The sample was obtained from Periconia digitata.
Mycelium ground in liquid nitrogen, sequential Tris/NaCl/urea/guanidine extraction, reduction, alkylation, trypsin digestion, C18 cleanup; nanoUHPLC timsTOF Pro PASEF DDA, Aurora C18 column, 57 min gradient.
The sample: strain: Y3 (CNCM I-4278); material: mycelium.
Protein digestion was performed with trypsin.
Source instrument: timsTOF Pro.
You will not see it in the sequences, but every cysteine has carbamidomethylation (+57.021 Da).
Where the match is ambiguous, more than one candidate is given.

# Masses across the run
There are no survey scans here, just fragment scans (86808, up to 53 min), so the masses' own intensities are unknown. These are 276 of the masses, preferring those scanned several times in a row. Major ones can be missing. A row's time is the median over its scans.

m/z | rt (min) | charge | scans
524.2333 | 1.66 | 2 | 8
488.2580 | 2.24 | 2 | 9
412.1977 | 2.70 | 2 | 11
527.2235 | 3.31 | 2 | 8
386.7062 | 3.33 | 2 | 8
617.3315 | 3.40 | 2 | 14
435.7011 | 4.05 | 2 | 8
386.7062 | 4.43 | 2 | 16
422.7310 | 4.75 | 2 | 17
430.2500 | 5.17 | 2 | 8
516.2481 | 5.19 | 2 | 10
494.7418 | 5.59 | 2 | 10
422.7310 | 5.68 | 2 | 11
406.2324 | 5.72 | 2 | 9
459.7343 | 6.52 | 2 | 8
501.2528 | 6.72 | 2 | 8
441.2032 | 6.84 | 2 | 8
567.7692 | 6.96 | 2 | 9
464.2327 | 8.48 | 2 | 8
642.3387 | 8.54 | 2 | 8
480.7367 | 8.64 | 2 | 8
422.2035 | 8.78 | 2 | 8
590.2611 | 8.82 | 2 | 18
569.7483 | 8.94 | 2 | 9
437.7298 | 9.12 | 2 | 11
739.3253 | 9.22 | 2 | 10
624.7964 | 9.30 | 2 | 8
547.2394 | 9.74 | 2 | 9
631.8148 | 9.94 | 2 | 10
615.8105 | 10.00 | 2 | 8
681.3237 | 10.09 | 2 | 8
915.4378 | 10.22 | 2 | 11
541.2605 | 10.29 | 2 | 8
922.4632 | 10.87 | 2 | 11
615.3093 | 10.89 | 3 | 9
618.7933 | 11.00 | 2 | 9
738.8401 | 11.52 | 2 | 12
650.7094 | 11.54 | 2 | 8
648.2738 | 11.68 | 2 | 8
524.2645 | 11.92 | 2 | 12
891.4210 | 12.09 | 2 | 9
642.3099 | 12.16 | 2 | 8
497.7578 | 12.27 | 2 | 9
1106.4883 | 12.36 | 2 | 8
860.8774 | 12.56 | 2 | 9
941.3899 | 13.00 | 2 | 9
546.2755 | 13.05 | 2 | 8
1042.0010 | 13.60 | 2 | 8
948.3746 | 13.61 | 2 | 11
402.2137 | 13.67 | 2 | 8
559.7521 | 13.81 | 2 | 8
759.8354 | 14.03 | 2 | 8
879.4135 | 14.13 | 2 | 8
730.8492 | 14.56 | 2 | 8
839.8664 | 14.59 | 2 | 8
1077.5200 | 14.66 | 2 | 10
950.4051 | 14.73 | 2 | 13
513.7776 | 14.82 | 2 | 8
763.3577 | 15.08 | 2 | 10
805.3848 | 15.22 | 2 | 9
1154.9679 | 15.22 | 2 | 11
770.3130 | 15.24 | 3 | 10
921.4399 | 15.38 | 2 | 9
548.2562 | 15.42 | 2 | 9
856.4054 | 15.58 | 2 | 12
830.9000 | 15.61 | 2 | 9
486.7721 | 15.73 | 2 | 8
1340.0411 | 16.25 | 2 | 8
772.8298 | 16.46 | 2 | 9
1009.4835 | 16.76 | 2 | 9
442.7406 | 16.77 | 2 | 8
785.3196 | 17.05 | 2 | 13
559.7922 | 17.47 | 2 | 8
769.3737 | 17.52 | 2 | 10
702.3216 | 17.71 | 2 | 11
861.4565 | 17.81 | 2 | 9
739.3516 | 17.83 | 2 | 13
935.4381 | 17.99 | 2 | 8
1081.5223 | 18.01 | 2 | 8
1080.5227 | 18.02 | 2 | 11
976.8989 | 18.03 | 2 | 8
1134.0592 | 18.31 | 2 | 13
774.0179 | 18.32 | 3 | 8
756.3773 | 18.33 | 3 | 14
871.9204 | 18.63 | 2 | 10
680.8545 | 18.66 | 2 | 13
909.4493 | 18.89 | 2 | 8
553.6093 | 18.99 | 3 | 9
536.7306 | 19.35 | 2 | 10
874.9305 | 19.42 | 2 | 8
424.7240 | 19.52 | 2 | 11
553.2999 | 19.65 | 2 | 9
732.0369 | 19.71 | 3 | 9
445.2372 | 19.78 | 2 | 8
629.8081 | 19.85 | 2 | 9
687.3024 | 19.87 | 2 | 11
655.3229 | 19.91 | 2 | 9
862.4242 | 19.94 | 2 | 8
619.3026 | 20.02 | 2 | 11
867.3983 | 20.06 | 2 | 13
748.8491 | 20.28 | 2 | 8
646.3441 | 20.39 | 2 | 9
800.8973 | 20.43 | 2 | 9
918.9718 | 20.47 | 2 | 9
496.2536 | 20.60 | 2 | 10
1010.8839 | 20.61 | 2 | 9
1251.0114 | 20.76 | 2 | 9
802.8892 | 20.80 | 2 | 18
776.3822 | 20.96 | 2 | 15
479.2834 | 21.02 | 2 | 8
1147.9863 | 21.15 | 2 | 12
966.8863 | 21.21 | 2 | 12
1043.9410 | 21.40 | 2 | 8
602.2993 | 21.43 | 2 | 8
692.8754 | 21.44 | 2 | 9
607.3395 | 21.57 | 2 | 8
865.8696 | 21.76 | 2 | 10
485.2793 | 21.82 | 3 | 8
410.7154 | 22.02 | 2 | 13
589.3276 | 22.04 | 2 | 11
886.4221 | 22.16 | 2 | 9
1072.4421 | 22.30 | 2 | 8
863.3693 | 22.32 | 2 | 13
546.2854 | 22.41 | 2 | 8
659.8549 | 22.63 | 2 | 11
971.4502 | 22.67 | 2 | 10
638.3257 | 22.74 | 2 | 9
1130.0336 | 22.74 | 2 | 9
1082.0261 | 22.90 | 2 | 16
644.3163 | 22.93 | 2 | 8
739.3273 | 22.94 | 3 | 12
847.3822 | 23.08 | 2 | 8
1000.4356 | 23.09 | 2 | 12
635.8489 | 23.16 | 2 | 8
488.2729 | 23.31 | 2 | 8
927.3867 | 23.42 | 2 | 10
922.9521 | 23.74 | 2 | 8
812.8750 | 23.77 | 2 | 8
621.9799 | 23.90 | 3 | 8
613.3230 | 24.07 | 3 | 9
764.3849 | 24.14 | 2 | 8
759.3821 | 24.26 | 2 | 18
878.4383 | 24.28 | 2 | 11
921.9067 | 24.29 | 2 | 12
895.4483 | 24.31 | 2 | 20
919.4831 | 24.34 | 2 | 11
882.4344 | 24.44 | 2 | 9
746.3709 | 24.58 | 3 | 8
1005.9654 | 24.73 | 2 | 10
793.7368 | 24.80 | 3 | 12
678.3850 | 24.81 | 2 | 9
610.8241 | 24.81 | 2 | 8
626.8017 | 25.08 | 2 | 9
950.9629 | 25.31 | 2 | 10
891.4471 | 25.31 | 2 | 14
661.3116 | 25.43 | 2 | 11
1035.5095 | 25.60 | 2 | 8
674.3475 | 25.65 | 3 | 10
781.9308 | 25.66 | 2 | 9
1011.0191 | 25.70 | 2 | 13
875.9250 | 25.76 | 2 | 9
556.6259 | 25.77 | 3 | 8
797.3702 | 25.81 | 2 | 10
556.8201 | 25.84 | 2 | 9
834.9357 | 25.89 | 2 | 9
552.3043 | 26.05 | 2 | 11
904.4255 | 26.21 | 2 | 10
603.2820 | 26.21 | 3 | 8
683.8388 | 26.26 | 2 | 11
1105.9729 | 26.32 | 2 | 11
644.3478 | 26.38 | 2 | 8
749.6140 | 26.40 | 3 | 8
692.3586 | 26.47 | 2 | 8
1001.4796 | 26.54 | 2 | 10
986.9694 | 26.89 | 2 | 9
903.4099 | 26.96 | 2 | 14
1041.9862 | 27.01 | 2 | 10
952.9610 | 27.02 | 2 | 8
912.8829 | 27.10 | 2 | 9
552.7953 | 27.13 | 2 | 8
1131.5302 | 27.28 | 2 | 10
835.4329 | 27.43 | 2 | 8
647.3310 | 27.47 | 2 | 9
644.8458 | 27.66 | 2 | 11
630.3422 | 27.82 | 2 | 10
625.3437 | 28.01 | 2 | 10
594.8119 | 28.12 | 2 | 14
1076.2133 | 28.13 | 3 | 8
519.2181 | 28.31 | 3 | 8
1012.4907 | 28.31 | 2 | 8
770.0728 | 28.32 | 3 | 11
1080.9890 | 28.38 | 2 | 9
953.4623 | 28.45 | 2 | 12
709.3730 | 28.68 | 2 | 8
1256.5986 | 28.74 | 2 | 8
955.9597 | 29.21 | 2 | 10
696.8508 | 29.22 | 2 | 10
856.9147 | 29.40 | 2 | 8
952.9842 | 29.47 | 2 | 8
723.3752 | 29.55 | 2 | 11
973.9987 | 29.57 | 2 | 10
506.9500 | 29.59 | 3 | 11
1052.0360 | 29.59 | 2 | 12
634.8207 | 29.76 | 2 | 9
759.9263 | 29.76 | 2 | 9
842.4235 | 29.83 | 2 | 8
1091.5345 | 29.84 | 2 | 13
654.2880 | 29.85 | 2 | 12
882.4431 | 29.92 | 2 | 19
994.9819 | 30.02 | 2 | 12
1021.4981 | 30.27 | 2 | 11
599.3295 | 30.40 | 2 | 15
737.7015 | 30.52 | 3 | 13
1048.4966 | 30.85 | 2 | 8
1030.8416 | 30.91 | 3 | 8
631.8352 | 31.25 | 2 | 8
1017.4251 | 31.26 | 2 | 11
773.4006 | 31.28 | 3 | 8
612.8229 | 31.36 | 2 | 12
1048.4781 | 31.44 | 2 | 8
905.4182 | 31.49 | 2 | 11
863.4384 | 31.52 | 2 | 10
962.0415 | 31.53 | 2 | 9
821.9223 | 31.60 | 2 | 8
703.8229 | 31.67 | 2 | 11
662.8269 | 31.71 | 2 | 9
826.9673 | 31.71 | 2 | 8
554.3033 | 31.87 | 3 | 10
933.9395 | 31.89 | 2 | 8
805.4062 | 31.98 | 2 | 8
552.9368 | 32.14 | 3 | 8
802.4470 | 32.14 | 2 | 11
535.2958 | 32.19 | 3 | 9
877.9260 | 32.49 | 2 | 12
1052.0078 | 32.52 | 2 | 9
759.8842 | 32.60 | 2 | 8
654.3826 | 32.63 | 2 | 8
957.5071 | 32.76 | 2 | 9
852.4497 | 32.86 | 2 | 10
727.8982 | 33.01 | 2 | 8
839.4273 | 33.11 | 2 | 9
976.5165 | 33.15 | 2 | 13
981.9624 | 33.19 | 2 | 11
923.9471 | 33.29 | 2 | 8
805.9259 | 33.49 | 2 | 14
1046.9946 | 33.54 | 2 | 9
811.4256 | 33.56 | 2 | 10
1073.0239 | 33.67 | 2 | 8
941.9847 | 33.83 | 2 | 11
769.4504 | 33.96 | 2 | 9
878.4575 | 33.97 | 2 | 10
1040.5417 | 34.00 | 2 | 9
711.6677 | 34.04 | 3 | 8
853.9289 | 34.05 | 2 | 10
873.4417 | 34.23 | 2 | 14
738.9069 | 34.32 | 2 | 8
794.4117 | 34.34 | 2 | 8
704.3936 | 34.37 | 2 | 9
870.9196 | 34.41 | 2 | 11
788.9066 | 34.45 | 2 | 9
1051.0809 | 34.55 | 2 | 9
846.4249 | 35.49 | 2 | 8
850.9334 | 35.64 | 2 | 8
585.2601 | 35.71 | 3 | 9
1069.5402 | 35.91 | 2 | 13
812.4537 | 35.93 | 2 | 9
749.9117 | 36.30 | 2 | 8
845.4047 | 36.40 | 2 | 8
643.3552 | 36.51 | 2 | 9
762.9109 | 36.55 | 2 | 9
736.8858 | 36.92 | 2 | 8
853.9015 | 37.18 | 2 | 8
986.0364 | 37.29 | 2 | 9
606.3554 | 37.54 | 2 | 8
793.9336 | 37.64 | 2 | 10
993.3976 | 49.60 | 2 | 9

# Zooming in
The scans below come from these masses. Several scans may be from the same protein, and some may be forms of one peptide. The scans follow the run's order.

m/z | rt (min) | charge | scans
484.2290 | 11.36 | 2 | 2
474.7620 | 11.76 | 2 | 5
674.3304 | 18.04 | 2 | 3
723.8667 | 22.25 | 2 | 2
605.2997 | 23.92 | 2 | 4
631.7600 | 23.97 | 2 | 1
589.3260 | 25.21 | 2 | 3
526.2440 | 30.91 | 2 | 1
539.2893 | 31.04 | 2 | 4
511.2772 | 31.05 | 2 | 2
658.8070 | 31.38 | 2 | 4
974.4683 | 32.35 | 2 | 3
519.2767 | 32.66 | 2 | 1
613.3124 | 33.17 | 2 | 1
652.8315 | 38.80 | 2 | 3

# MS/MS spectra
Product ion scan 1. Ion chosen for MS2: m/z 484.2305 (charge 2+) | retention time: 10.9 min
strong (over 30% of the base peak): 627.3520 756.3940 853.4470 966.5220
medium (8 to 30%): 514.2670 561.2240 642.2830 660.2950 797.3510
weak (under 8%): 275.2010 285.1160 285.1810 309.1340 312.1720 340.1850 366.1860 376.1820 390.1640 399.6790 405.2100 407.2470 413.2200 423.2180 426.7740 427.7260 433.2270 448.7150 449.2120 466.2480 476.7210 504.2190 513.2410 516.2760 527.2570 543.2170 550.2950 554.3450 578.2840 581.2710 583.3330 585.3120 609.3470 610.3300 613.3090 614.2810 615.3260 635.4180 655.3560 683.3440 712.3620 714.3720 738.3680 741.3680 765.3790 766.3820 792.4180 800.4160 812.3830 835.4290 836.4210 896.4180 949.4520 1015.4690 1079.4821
Putative peptide: AVHVFEEH, probability 99%
Labelled peaks: 660.30 [y5], 561.22 [y4], 797.35 [y6], 642.28 [y5-18], 683.34 [b6], 812.38 [b7], 448.72 [y7^2+], 543.22 [y4-18], 285.12 [y2], 896.42 [y7]

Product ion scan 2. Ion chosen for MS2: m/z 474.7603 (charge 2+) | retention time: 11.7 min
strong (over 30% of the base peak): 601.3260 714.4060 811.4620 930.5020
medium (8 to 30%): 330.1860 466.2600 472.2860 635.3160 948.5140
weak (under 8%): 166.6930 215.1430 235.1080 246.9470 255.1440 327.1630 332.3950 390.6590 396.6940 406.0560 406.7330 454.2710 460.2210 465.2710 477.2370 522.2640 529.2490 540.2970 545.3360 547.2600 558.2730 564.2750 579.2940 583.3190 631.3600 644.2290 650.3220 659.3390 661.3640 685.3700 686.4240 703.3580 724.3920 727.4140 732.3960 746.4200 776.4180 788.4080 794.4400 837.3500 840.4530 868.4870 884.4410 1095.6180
Putative peptide: HPLESLPR, probability 99%
Labelled peaks: 811.46 [y7], 714.41 [y6], 601.33 [y5], 948.51 [prec], 472.29 [y4], 330.19 [b3-18], 540.30 [internal PLESL], 659.34 [b6-18], 255.14 [y2-17], 583.32 [y5-18], 564.28 [b5], 454.27 [y4-18], 794.44 [y7-17], 477.24 [b4]

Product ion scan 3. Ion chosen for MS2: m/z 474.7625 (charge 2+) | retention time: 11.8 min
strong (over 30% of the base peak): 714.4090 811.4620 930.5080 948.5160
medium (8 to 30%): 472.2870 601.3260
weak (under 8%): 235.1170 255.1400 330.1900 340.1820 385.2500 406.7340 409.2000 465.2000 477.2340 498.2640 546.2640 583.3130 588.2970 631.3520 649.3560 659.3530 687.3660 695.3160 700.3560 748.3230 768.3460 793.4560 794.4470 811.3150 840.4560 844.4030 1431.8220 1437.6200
Same precursor as scan 2 and at about the same time. Recurring here: that scan's y4, y5, y6 and y7.
Putative peptide: HPLESLPR, probability 99%
Labelled peaks: 811.46 [y7], 948.52 [prec], 714.41 [y6], 601.33 [y5], 472.29 [y4], 255.14 [y2-17], 330.19 [b3-18], 340.18 [internal PLE], 583.31 [y5-18], 235.12 [b2], 385.25 [y3], 546.26 [b5-18], 793.46 [y7-18]

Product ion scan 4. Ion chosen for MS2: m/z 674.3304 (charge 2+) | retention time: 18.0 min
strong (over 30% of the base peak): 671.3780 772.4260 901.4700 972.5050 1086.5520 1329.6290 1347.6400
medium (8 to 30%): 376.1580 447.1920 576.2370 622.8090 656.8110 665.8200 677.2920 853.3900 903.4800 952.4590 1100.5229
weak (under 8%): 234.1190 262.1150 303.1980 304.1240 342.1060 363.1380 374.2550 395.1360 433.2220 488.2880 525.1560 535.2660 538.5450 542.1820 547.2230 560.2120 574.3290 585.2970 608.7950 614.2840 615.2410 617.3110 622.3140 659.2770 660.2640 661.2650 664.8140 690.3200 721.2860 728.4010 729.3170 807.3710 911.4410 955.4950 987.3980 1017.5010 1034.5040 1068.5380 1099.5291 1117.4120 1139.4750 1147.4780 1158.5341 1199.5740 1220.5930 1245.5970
Putative peptide: NFNAETPSNVVR, probability 99%
Labelled peaks: 671.38 [y6], 772.43 [y7], 901.47 [y8], 972.51 [y9], 1086.55 [y10], 665.82 [prec-17^2+], 576.24 [b5], 447.19 [b4], 677.29 [b6], 376.16 [b3], 659.28 [b6-18], 234.12 [a2], 262.12 [b2], 1068.54 [y10-18], 617.31 [y11^2+], 608.80 [y11-17^2+], 535.27 [y10-17^2+], 660.26 [b6-17], 574.33 [y5]

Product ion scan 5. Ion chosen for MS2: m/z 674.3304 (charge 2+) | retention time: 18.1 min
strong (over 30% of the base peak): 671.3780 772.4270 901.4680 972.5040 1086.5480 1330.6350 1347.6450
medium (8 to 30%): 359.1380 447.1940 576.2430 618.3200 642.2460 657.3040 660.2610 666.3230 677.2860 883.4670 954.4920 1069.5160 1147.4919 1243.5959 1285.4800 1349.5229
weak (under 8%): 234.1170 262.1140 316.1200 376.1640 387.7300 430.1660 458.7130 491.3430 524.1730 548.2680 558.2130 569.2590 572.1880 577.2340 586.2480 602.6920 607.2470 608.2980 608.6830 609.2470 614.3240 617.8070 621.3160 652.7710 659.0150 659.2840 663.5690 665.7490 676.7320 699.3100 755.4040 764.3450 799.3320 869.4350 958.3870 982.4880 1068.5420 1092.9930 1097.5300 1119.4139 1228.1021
Same precursor as scan 4 and at about the same time. Recurring here: scan 4's b4, b5, b6, y6, y7, y8, y9 and y10.
Putative peptide: NFNAETPSNVVR, probability 90%
Labelled peaks: 671.38 [y6], 772.43 [y7], 901.47 [y8], 972.50 [y9], 1086.55 [y10], 447.19 [b4], 677.29 [b6], 576.24 [b5], 359.14 [b3-17], 660.26 [b6-17], 883.47 [y8-18], 954.49 [y9-18], 1069.52 [y10-17], 608.30 [y11-18^2+], 376.16 [b3], 1068.54 [y10-18], 430.17 [b4-17], 755.40 [y7-17], 262.11 [b2], 958.39 [b9-17]

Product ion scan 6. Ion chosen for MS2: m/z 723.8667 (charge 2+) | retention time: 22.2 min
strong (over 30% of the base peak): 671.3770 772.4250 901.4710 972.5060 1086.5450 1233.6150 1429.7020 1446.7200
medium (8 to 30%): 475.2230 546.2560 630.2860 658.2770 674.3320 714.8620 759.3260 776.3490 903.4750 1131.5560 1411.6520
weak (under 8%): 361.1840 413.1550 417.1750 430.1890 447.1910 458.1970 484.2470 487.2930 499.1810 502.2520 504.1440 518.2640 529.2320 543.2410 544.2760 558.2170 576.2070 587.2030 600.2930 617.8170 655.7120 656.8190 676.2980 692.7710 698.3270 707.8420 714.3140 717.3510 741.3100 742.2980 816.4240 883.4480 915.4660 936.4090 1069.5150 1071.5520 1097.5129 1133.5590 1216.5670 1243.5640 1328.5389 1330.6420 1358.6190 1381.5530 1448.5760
Against scan 4, the neutral mass is about 99.07 Da heavier. The peaks in common include that scan's y6, y7, y8, y9 and y10. Moved by the same mass: scan 4's b2 to 361.18 (b3 here), b3 to 475.22 (b4 here), b4 to 546.26 (b5 here), b6 to 776.35 (b7 here).
Putative peptide: VNFNAETPSNVVR, probability 99%
Labelled peaks: 1446.72 [prec], 772.43 [y7], 671.38 [y6], 901.47 [y8], 972.51 [y9], 1086.55 [y10], 1233.62 [y11], 546.26 [b5], 776.35 [b7], 759.33 [b7-17], 658.28 [b6-17], 674.33 [y12^2+], 714.86 [prec-18^2+], 475.22 [b4], 458.20 [b4-17], 1069.52 [y10-17], 529.23 [b5-17], 883.45 [y8-18], 1330.64 [y12-17], 518.26 [a5], 361.18 [b3], 487.29 [y4]

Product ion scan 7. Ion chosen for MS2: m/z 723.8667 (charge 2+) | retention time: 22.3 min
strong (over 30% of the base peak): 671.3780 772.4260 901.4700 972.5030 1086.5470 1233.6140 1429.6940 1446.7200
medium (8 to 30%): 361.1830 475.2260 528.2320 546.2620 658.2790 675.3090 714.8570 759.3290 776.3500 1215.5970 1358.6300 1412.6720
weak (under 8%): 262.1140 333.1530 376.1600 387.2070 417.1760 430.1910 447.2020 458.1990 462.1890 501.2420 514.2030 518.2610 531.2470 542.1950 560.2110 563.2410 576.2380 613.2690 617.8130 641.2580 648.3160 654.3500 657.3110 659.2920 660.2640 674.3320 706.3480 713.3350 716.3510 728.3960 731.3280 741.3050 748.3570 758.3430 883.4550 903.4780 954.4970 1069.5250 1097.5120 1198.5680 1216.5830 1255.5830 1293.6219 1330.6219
The same precursor as scan 6 and at about the same time. Recurring here: scan 6's b7, y6, y7, y8, y9, y10, y11 and y12^2+.
Putative peptide: VNFNAETPSNVVR, probability 99%
Labelled peaks: 671.38 [y6], 1446.72 [prec], 772.43 [y7], 901.47 [y8], 972.50 [y9], 1233.61 [y11], 1086.55 [y10], 546.26 [b5], 759.33 [b7-17], 776.35 [b7], 675.31 [b6], 714.86 [prec-18^2+], 361.18 [b3], 658.28 [b6-17], 1215.60 [y11-18], 475.23 [b4], 758.34 [b7-18], 1330.62 [y12-17], 1216.58 [y11-17], 674.33 [y12^2+], 458.20 [b4-17], 954.50 [y9-18], 1069.53 [y10-17], 883.46 [y8-18], 654.35 [y6-17], 376.16 [internal NFN], 333.15 [internal FNA], 1255.58 [b12-17], 748.36 [a7]

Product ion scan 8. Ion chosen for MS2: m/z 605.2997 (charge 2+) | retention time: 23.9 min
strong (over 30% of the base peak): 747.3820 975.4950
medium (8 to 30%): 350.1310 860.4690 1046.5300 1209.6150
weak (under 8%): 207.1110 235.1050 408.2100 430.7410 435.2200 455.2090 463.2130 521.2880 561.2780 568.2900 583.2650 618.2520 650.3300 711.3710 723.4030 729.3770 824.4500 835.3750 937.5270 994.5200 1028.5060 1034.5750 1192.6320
Putative peptide: YADLPELSSSK, probability 99%
Labelled peaks: 747.38 [y7], 975.50 [y9], 350.13 [b3], 1046.53 [y10], 860.47 [y8], 435.22 [a4], 650.33 [y6], 408.21 [y4], 235.11 [b2], 729.38 [y7-18], 463.21 [b4], 521.29 [y5], 455.21 [internal DLPE], 207.11 [a2], 1028.51 [y10-18], 430.74 [y8^2+]

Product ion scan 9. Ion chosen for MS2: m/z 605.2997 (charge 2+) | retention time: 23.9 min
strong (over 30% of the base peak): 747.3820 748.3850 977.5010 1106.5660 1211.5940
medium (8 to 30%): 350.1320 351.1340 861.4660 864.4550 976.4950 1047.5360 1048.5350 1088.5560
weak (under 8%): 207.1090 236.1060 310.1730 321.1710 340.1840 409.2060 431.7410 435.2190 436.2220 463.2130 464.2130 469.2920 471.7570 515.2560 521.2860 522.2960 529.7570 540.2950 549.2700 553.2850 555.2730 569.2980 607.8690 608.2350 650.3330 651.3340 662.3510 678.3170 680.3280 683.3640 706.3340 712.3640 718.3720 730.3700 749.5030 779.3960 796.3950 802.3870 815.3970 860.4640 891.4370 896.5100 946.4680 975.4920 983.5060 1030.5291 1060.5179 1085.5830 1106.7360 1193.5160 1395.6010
Same precursor as scan 8 and at about the same time. Recurring here: scan 8's b3, b4, y5, y6, y7, y8 and y9.
Putative peptide: YADLPELSSSK, probability 90%
Labelled peaks: 747.38 [y7], 350.13 [b3], 435.22 [a4], 975.49 [y9], 463.21 [b4], 207.11 [a2], 521.29 [y5], 321.17 [y3], 860.46 [y8], 802.39 [b7], 515.26 [y10-17^2+], 650.33 [y6]

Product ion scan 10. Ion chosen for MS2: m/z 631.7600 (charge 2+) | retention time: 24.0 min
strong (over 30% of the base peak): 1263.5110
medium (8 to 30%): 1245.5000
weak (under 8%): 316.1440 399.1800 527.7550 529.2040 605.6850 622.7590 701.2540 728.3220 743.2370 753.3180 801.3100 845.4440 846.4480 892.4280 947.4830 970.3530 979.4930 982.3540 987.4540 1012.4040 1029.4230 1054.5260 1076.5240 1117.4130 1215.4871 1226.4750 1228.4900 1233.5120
Putative peptide: YADLPELSSSK plus an iron(III) ion in place of three protons (+52.911 Da), site not determined, probability 40%
Labelled peaks: 622.76 [prec-18^2+]

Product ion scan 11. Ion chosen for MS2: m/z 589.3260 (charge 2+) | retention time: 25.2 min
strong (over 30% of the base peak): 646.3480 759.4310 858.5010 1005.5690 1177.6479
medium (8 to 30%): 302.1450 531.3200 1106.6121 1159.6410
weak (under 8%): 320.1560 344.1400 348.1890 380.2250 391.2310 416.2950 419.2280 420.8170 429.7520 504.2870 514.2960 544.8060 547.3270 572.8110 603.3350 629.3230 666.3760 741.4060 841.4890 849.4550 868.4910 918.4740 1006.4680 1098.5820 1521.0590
Putative peptide: ATFVLDDLKR, probability 99%
Labelled peaks: 759.43 [y6], 1177.65 [prec], 858.50 [y7], 1005.57 [y8], 646.35 [y5], 531.32 [y4], 1106.61 [y9], 302.15 [b3-18], 419.23 [b4], 391.23 [a4], 629.32 [b6-18], 416.30 [y3], 320.16 [b3], 429.75 [y7^2+], 514.30 [b5-18], 344.14 [internal LDD], 380.23 [y6^2+], 348.19 [internal TFV], 544.81 [y9-18^2+]

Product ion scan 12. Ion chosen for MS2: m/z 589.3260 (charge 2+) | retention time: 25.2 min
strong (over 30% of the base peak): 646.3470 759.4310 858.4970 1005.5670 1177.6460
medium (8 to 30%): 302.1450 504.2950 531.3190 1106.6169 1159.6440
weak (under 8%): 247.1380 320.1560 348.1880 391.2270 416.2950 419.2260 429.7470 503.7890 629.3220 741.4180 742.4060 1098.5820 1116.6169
The same precursor as scan 11 and at about the same time. Recurring here: scan 11's b4, y3, y4, y5, y6, y7, y8 and y9.
Putative peptide: ATFVLDDLKR, probability 99%
Labelled peaks: 759.43 [y6], 1177.65 [prec], 1005.57 [y8], 858.50 [y7], 646.35 [y5], 1106.62 [y9], 531.32 [y4], 302.15 [b3-18], 742.41 [y6-17], 419.23 [b4], 416.30 [y3], 320.16 [b3], 629.32 [b6-18], 348.19 [internal TFV], 741.42 [y6-18]

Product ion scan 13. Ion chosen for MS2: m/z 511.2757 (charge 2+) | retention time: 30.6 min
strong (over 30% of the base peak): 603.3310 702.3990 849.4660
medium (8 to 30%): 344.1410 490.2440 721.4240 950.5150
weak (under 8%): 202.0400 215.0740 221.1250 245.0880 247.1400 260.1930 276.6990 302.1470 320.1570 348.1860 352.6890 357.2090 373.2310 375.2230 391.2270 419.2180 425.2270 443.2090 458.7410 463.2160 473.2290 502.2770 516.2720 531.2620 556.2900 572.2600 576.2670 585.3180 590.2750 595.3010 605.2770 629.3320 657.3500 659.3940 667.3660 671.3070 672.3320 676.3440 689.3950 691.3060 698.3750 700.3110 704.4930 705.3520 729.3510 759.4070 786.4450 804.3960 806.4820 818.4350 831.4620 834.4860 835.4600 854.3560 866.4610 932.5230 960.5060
Against scan 11, this peptide measures about 156.10 Da lighter. Shared peaks include scan 11's b3 and b4. Shifted by that mass: scan 11's y3 to 260.19 (y2 here), y4 to 375.22 (y3 here), y5 to 490.24 (y4 here), y6 to 603.33 (y5 here), y7 to 702.40 (y6 here).
Putative peptide: ATFVLDDLK, probability 99%
Labelled peaks: 849.47 [y7], 603.33 [y5], 702.40 [y6], 490.24 [y4], 344.14 [internal LDD], 950.52 [y8], 443.21 [internal VLDD], 320.16 [b3], 419.22 [b4], 585.32 [y5-18], 375.22 [y3], 502.28 [prec-18^2+], 831.46 [y7-18], 473.23 [y4-17], 629.33 [b6-18], 357.21 [y3-18], 260.19 [y2], 302.15 [b3-18]

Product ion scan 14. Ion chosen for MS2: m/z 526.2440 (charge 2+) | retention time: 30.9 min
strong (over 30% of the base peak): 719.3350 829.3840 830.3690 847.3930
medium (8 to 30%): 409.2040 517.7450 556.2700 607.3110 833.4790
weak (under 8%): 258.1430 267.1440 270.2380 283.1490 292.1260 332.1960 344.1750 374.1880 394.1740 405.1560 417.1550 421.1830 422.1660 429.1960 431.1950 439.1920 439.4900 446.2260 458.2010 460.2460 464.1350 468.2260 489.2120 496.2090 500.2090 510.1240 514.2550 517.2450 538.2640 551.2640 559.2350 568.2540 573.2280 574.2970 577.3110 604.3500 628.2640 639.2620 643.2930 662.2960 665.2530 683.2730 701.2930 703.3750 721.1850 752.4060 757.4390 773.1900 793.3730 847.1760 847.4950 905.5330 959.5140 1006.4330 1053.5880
Putative peptide: GFQYFFDK, probability 99%
Labelled peaks: 719.34 [y5], 847.39 [y6], 830.37 [y6-17], 829.38 [y6-18], 556.27 [y4], 409.20 [y3], 439.19 [internal FQY], 517.25 [prec-18^2+], 458.20 [internal YFF], 292.13 [internal QY], 489.21 [y7-17^2+], 573.23 [internal YFFD], 538.26 [y4-18], 643.29 [b5], 496.21 [b4]

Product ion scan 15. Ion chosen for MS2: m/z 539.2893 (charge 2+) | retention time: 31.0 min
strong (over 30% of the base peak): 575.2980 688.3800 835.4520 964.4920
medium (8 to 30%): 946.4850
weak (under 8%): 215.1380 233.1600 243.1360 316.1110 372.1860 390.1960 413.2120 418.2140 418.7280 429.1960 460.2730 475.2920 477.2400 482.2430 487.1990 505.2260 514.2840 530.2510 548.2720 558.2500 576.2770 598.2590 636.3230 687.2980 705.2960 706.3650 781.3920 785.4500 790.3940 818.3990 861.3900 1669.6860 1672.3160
Putative peptide: LEFIDEAIK, probability 99%
Labelled peaks: 835.45 [y7], 964.49 [y8], 688.38 [y6], 575.30 [y5], 946.49 [y8-18], 316.11 [internal DEA], 243.14 [b2], 460.27 [y4], 215.14 [a2], 429.20 [internal IDEA], 505.23 [internal EFID], 390.20 [b3], 818.40 [b7], 372.19 [b3-18], 790.39 [a7]

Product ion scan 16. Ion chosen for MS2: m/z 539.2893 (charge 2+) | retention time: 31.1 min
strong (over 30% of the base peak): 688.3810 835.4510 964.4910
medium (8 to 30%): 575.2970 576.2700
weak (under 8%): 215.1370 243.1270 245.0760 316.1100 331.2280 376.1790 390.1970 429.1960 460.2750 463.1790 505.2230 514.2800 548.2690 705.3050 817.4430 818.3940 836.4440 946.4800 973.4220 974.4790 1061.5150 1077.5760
The same precursor as scan 15 and at about the same time. The peaks in common include that scan's b3, b7, y4, y5, y6, y7 and y8.
Putative peptide: LEFIDEAIK, probability 99%
Labelled peaks: 835.45 [y7], 964.49 [y8], 688.38 [y6], 575.30 [y5], 946.48 [y8-18], 243.13 [b2], 460.28 [y4], 429.20 [internal IDEA], 1077.58 [prec], 316.11 [internal DEA], 215.14 [a2], 505.22 [internal EFID], 390.20 [b3], 818.39 [b7], 331.23 [y3], 817.44 [y7-18], 245.08 [internal DE]

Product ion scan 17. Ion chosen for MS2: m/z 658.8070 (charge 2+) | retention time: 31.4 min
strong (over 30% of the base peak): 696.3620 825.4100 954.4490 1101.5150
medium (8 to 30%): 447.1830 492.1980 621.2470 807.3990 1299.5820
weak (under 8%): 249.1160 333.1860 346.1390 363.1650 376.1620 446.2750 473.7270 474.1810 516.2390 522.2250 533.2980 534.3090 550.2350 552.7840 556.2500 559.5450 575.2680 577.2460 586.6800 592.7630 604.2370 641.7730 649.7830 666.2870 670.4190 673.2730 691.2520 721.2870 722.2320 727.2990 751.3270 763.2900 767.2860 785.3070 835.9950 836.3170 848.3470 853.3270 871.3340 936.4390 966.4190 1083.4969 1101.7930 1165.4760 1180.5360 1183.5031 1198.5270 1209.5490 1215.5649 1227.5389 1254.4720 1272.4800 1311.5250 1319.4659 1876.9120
Putative peptide: TNFEEYSLWK, probability 99%
Labelled peaks: 1101.52 [y8], 954.45 [y7], 825.41 [y6], 696.36 [y5], 807.40 [y6-18], 621.25 [b5], 492.20 [b4], 333.19 [y2], 363.17 [b3], 533.30 [y4], 936.44 [y7-18], 1215.56 [y9], 966.42 [b8-18], 1083.50 [y8-18], 446.28 [y3], 1198.53 [y9-17], 604.24 [b5-17], 767.29 [b6-17], 871.33 [b7], 853.33 [b7-18], 346.14 [b3-17]

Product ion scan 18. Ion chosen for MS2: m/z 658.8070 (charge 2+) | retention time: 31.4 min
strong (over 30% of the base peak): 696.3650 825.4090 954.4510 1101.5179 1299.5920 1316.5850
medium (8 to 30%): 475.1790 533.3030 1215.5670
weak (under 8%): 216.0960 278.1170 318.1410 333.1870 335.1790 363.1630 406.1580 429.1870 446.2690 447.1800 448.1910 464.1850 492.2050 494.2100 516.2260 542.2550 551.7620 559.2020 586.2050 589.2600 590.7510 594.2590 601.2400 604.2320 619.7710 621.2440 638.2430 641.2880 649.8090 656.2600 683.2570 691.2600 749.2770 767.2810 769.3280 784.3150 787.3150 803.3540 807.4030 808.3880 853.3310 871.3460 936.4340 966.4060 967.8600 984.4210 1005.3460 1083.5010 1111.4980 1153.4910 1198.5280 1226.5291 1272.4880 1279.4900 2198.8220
The same precursor as scan 17 and at about the same time. Recurring here: scan 17's y2, y3, y4, y5, y6, y7, y8 and y9.
Putative peptide: TNFEEYSLWK, probability 99%
Labelled peaks: 1101.52 [y8], 954.45 [y7], 825.41 [y6], 696.37 [y5], 533.30 [y4], 475.18 [b4-17], 1215.57 [y9], 363.16 [b3], 621.24 [b5], 446.27 [y3], 333.19 [y2], 808.39 [y6-17], 649.81 [prec-18^2+], 936.43 [y7-18], 784.32 [b6], 492.21 [b4], 1083.50 [y8-18], 542.26 [y8-18^2+], 871.35 [b7], 767.28 [b6-17], 853.33 [b7-18], 1198.53 [y9-17], 1153.49 [b9-17], 807.40 [y6-18], 406.16 [internal FEE], 966.41 [b8-18], 216.10 [b2], 984.42 [b8]

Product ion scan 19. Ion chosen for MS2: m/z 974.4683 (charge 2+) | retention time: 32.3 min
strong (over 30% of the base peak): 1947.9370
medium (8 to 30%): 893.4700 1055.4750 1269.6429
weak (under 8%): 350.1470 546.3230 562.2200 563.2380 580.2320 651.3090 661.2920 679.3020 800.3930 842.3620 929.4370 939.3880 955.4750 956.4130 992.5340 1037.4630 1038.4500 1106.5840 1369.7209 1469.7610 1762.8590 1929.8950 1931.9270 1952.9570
Putative peptide: WYETVYNVPSYTAVAGK, probability 99%
Labelled peaks: 1947.94 [prec], 893.47 [y9], 1055.48 [b8], 1269.64 [y12], 679.30 [b5], 661.29 [b5-18], 992.53 [y10], 956.41 [b7], 1038.45 [b8-17], 842.36 [b6], 1106.58 [y11], 651.31 [a5], 580.23 [b4], 562.22 [b4-18], 939.39 [b7-17], 1037.46 [b8-18], 546.32 [y6], 1469.76 [y14], 350.15 [b2]

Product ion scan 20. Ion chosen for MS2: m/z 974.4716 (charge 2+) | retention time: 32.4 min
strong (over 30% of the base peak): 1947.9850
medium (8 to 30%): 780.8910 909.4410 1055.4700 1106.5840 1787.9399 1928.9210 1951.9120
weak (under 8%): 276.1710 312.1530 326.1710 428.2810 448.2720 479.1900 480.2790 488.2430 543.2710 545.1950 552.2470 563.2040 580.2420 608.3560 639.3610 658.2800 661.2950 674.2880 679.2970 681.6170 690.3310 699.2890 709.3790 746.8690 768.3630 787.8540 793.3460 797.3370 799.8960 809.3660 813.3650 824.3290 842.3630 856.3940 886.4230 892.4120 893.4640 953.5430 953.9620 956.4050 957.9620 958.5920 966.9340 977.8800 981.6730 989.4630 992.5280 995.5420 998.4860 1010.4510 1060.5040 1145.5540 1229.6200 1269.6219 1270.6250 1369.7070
The same precursor as scan 19 and at about the same time. Shared peaks include that scan's b5, b6, b7, b8, y9, y10, y11 and y12.
Putative peptide: WYETVYNVPSYTAVAGK, probability 99%
Labelled peaks: 1055.47 [b8], 1106.58 [y11], 580.24 [b4], 679.30 [b5], 893.46 [y9], 1270.63 [y12 isotope], 1269.62 [y12], 842.36 [b6], 956.41 [b7], 479.19 [b3], 661.30 [b5-18], 799.90 [y15^2+], 709.38 [y7], 992.53 [y10]

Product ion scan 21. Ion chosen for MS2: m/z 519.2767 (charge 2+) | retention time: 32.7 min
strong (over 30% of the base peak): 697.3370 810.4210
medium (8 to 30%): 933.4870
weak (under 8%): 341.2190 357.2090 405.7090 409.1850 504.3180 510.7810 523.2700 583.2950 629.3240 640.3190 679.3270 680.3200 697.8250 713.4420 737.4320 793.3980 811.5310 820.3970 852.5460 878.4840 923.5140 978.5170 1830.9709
Putative peptide: NLIGGFFNR, probability 99%
Labelled peaks: 697.34 [y6], 810.42 [y7], 640.32 [y5], 583.30 [y4], 793.40 [y7-17], 680.32 [y6-17], 409.19 [internal FFN], 405.71 [y7^2+], 341.22 [b3], 923.51 [y8]

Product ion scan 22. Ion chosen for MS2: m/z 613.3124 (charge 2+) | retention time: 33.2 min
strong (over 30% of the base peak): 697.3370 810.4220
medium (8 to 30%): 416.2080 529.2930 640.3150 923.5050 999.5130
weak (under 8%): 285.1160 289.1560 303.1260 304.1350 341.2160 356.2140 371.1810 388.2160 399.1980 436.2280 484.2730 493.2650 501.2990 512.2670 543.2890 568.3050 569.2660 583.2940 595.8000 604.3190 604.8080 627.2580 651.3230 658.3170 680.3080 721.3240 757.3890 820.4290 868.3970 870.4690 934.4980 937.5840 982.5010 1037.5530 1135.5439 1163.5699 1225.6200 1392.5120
Compared with scan 21, this peptide measures about 188.07 Da heavier. Shared peaks include scan 21's y4, y5, y6, y7 and y8. Shifted by that mass: scan 21's b3 to 529.29 (b5 here).
Putative peptide: TSNLIGGFFNR, probability 99%
Labelled peaks: 697.34 [y6], 810.42 [y7], 416.21 [b4], 923.51 [y8], 640.32 [y5], 529.29 [b5], 388.22 [a4], 1037.55 [y9], 1225.62 [prec], 303.13 [b3], 583.29 [y4], 501.30 [a5], 604.81 [prec-17^2+], 436.23 [y3], 680.31 [y6-17], 512.27 [b5-17], 341.22 [internal NLI], 568.31 [b6-18], 289.16 [y2], 604.32 [prec-18^2+], 285.12 [b3-18]

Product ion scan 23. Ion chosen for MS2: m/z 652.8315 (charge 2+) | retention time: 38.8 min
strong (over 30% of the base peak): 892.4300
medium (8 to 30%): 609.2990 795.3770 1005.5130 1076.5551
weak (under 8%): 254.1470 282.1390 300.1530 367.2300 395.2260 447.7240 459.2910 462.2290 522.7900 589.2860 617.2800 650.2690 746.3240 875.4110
Putative peptide: EVALPWFWEK, probability 99%
Labelled peaks: 892.43 [y6], 1076.56 [y8], 1005.51 [y7], 795.38 [y5], 609.30 [y4], 300.15 [b3], 746.32 [internal PWFWE], 395.23 [b4-18], 617.28 [internal PWFW], 462.23 [y3], 875.41 [y6-17]

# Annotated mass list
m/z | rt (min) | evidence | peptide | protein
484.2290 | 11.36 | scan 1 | AVHVFEEH | Elongation factor 1-gamma (A0A9W4XWR3)
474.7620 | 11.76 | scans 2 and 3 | HPLESLPR | Elongation factor 1-gamma (A0A9W4XWR3)
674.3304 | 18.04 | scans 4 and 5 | NFNAETPSNVVR | MARVEL domain-containing protein (A0A9W4XL12)
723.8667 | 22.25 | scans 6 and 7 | VNFNAETPSNVVR | MARVEL domain-containing protein (A0A9W4XL12)
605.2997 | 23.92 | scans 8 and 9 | YADLPELSSSK | MARVEL domain-containing protein (A0A9W4XL12)
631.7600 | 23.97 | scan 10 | YADLPELSSSK, carrying an iron(III) ion in place of three protons (+52.911 Da) at an undetermined site (only a guess) | MARVEL domain-containing protein (A0A9W4XL12), if the peptide is right
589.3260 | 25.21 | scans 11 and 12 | ATFVLDDLKR | Elongation factor 1-gamma (A0A9W4XWR3)
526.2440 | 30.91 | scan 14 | GFQYFFDK | Elongation factor 1-gamma (A0A9W4XWR3)
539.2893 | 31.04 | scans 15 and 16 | LEFIDEAIK | Elongation factor 1-gamma (A0A9W4XWR3)
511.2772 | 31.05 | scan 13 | ATFVLDDLK | Elongation factor 1-gamma (A0A9W4XWR3)
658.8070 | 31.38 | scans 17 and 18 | TNFEEYSLWK | Elongation factor 1-gamma (A0A9W4XWR3)
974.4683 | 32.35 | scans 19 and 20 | WYETVYNVPSYTAVAGK | Elongation factor 1-gamma (A0A9W4XWR3)
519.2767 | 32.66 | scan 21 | NLIGGFFNR | Elongation factor 1-gamma (A0A9W4XWR3)
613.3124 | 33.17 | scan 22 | TSNLIGGFFNR | Elongation factor 1-gamma (A0A9W4XWR3)
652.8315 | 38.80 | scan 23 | EVALPWFWEK | Elongation factor 1-gamma (A0A9W4XWR3)

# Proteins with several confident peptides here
- Scans 1, 2, 3, 11, 12, 13, 14, 15, 16, 17, 18, 19, 20, 21, 22 and 23: 11 peptides of Elongation factor 1-gamma (PDIGIT_LOCUS9541, A0A9W4XWR3). These scans cover residues 40-47, 73-80, 92-117, 158-175, 184-203 and 218-228 of its 317 residues.
- Scans 4, 5, 6, 7, 8 and 9: 3 peptides of MARVEL domain-containing protein (PDIGIT_LOCUS8957, A0A9W4XL12). These scans cover residues 2-14 and 341-351 of its 351 residues. Scan 10 may belong here too.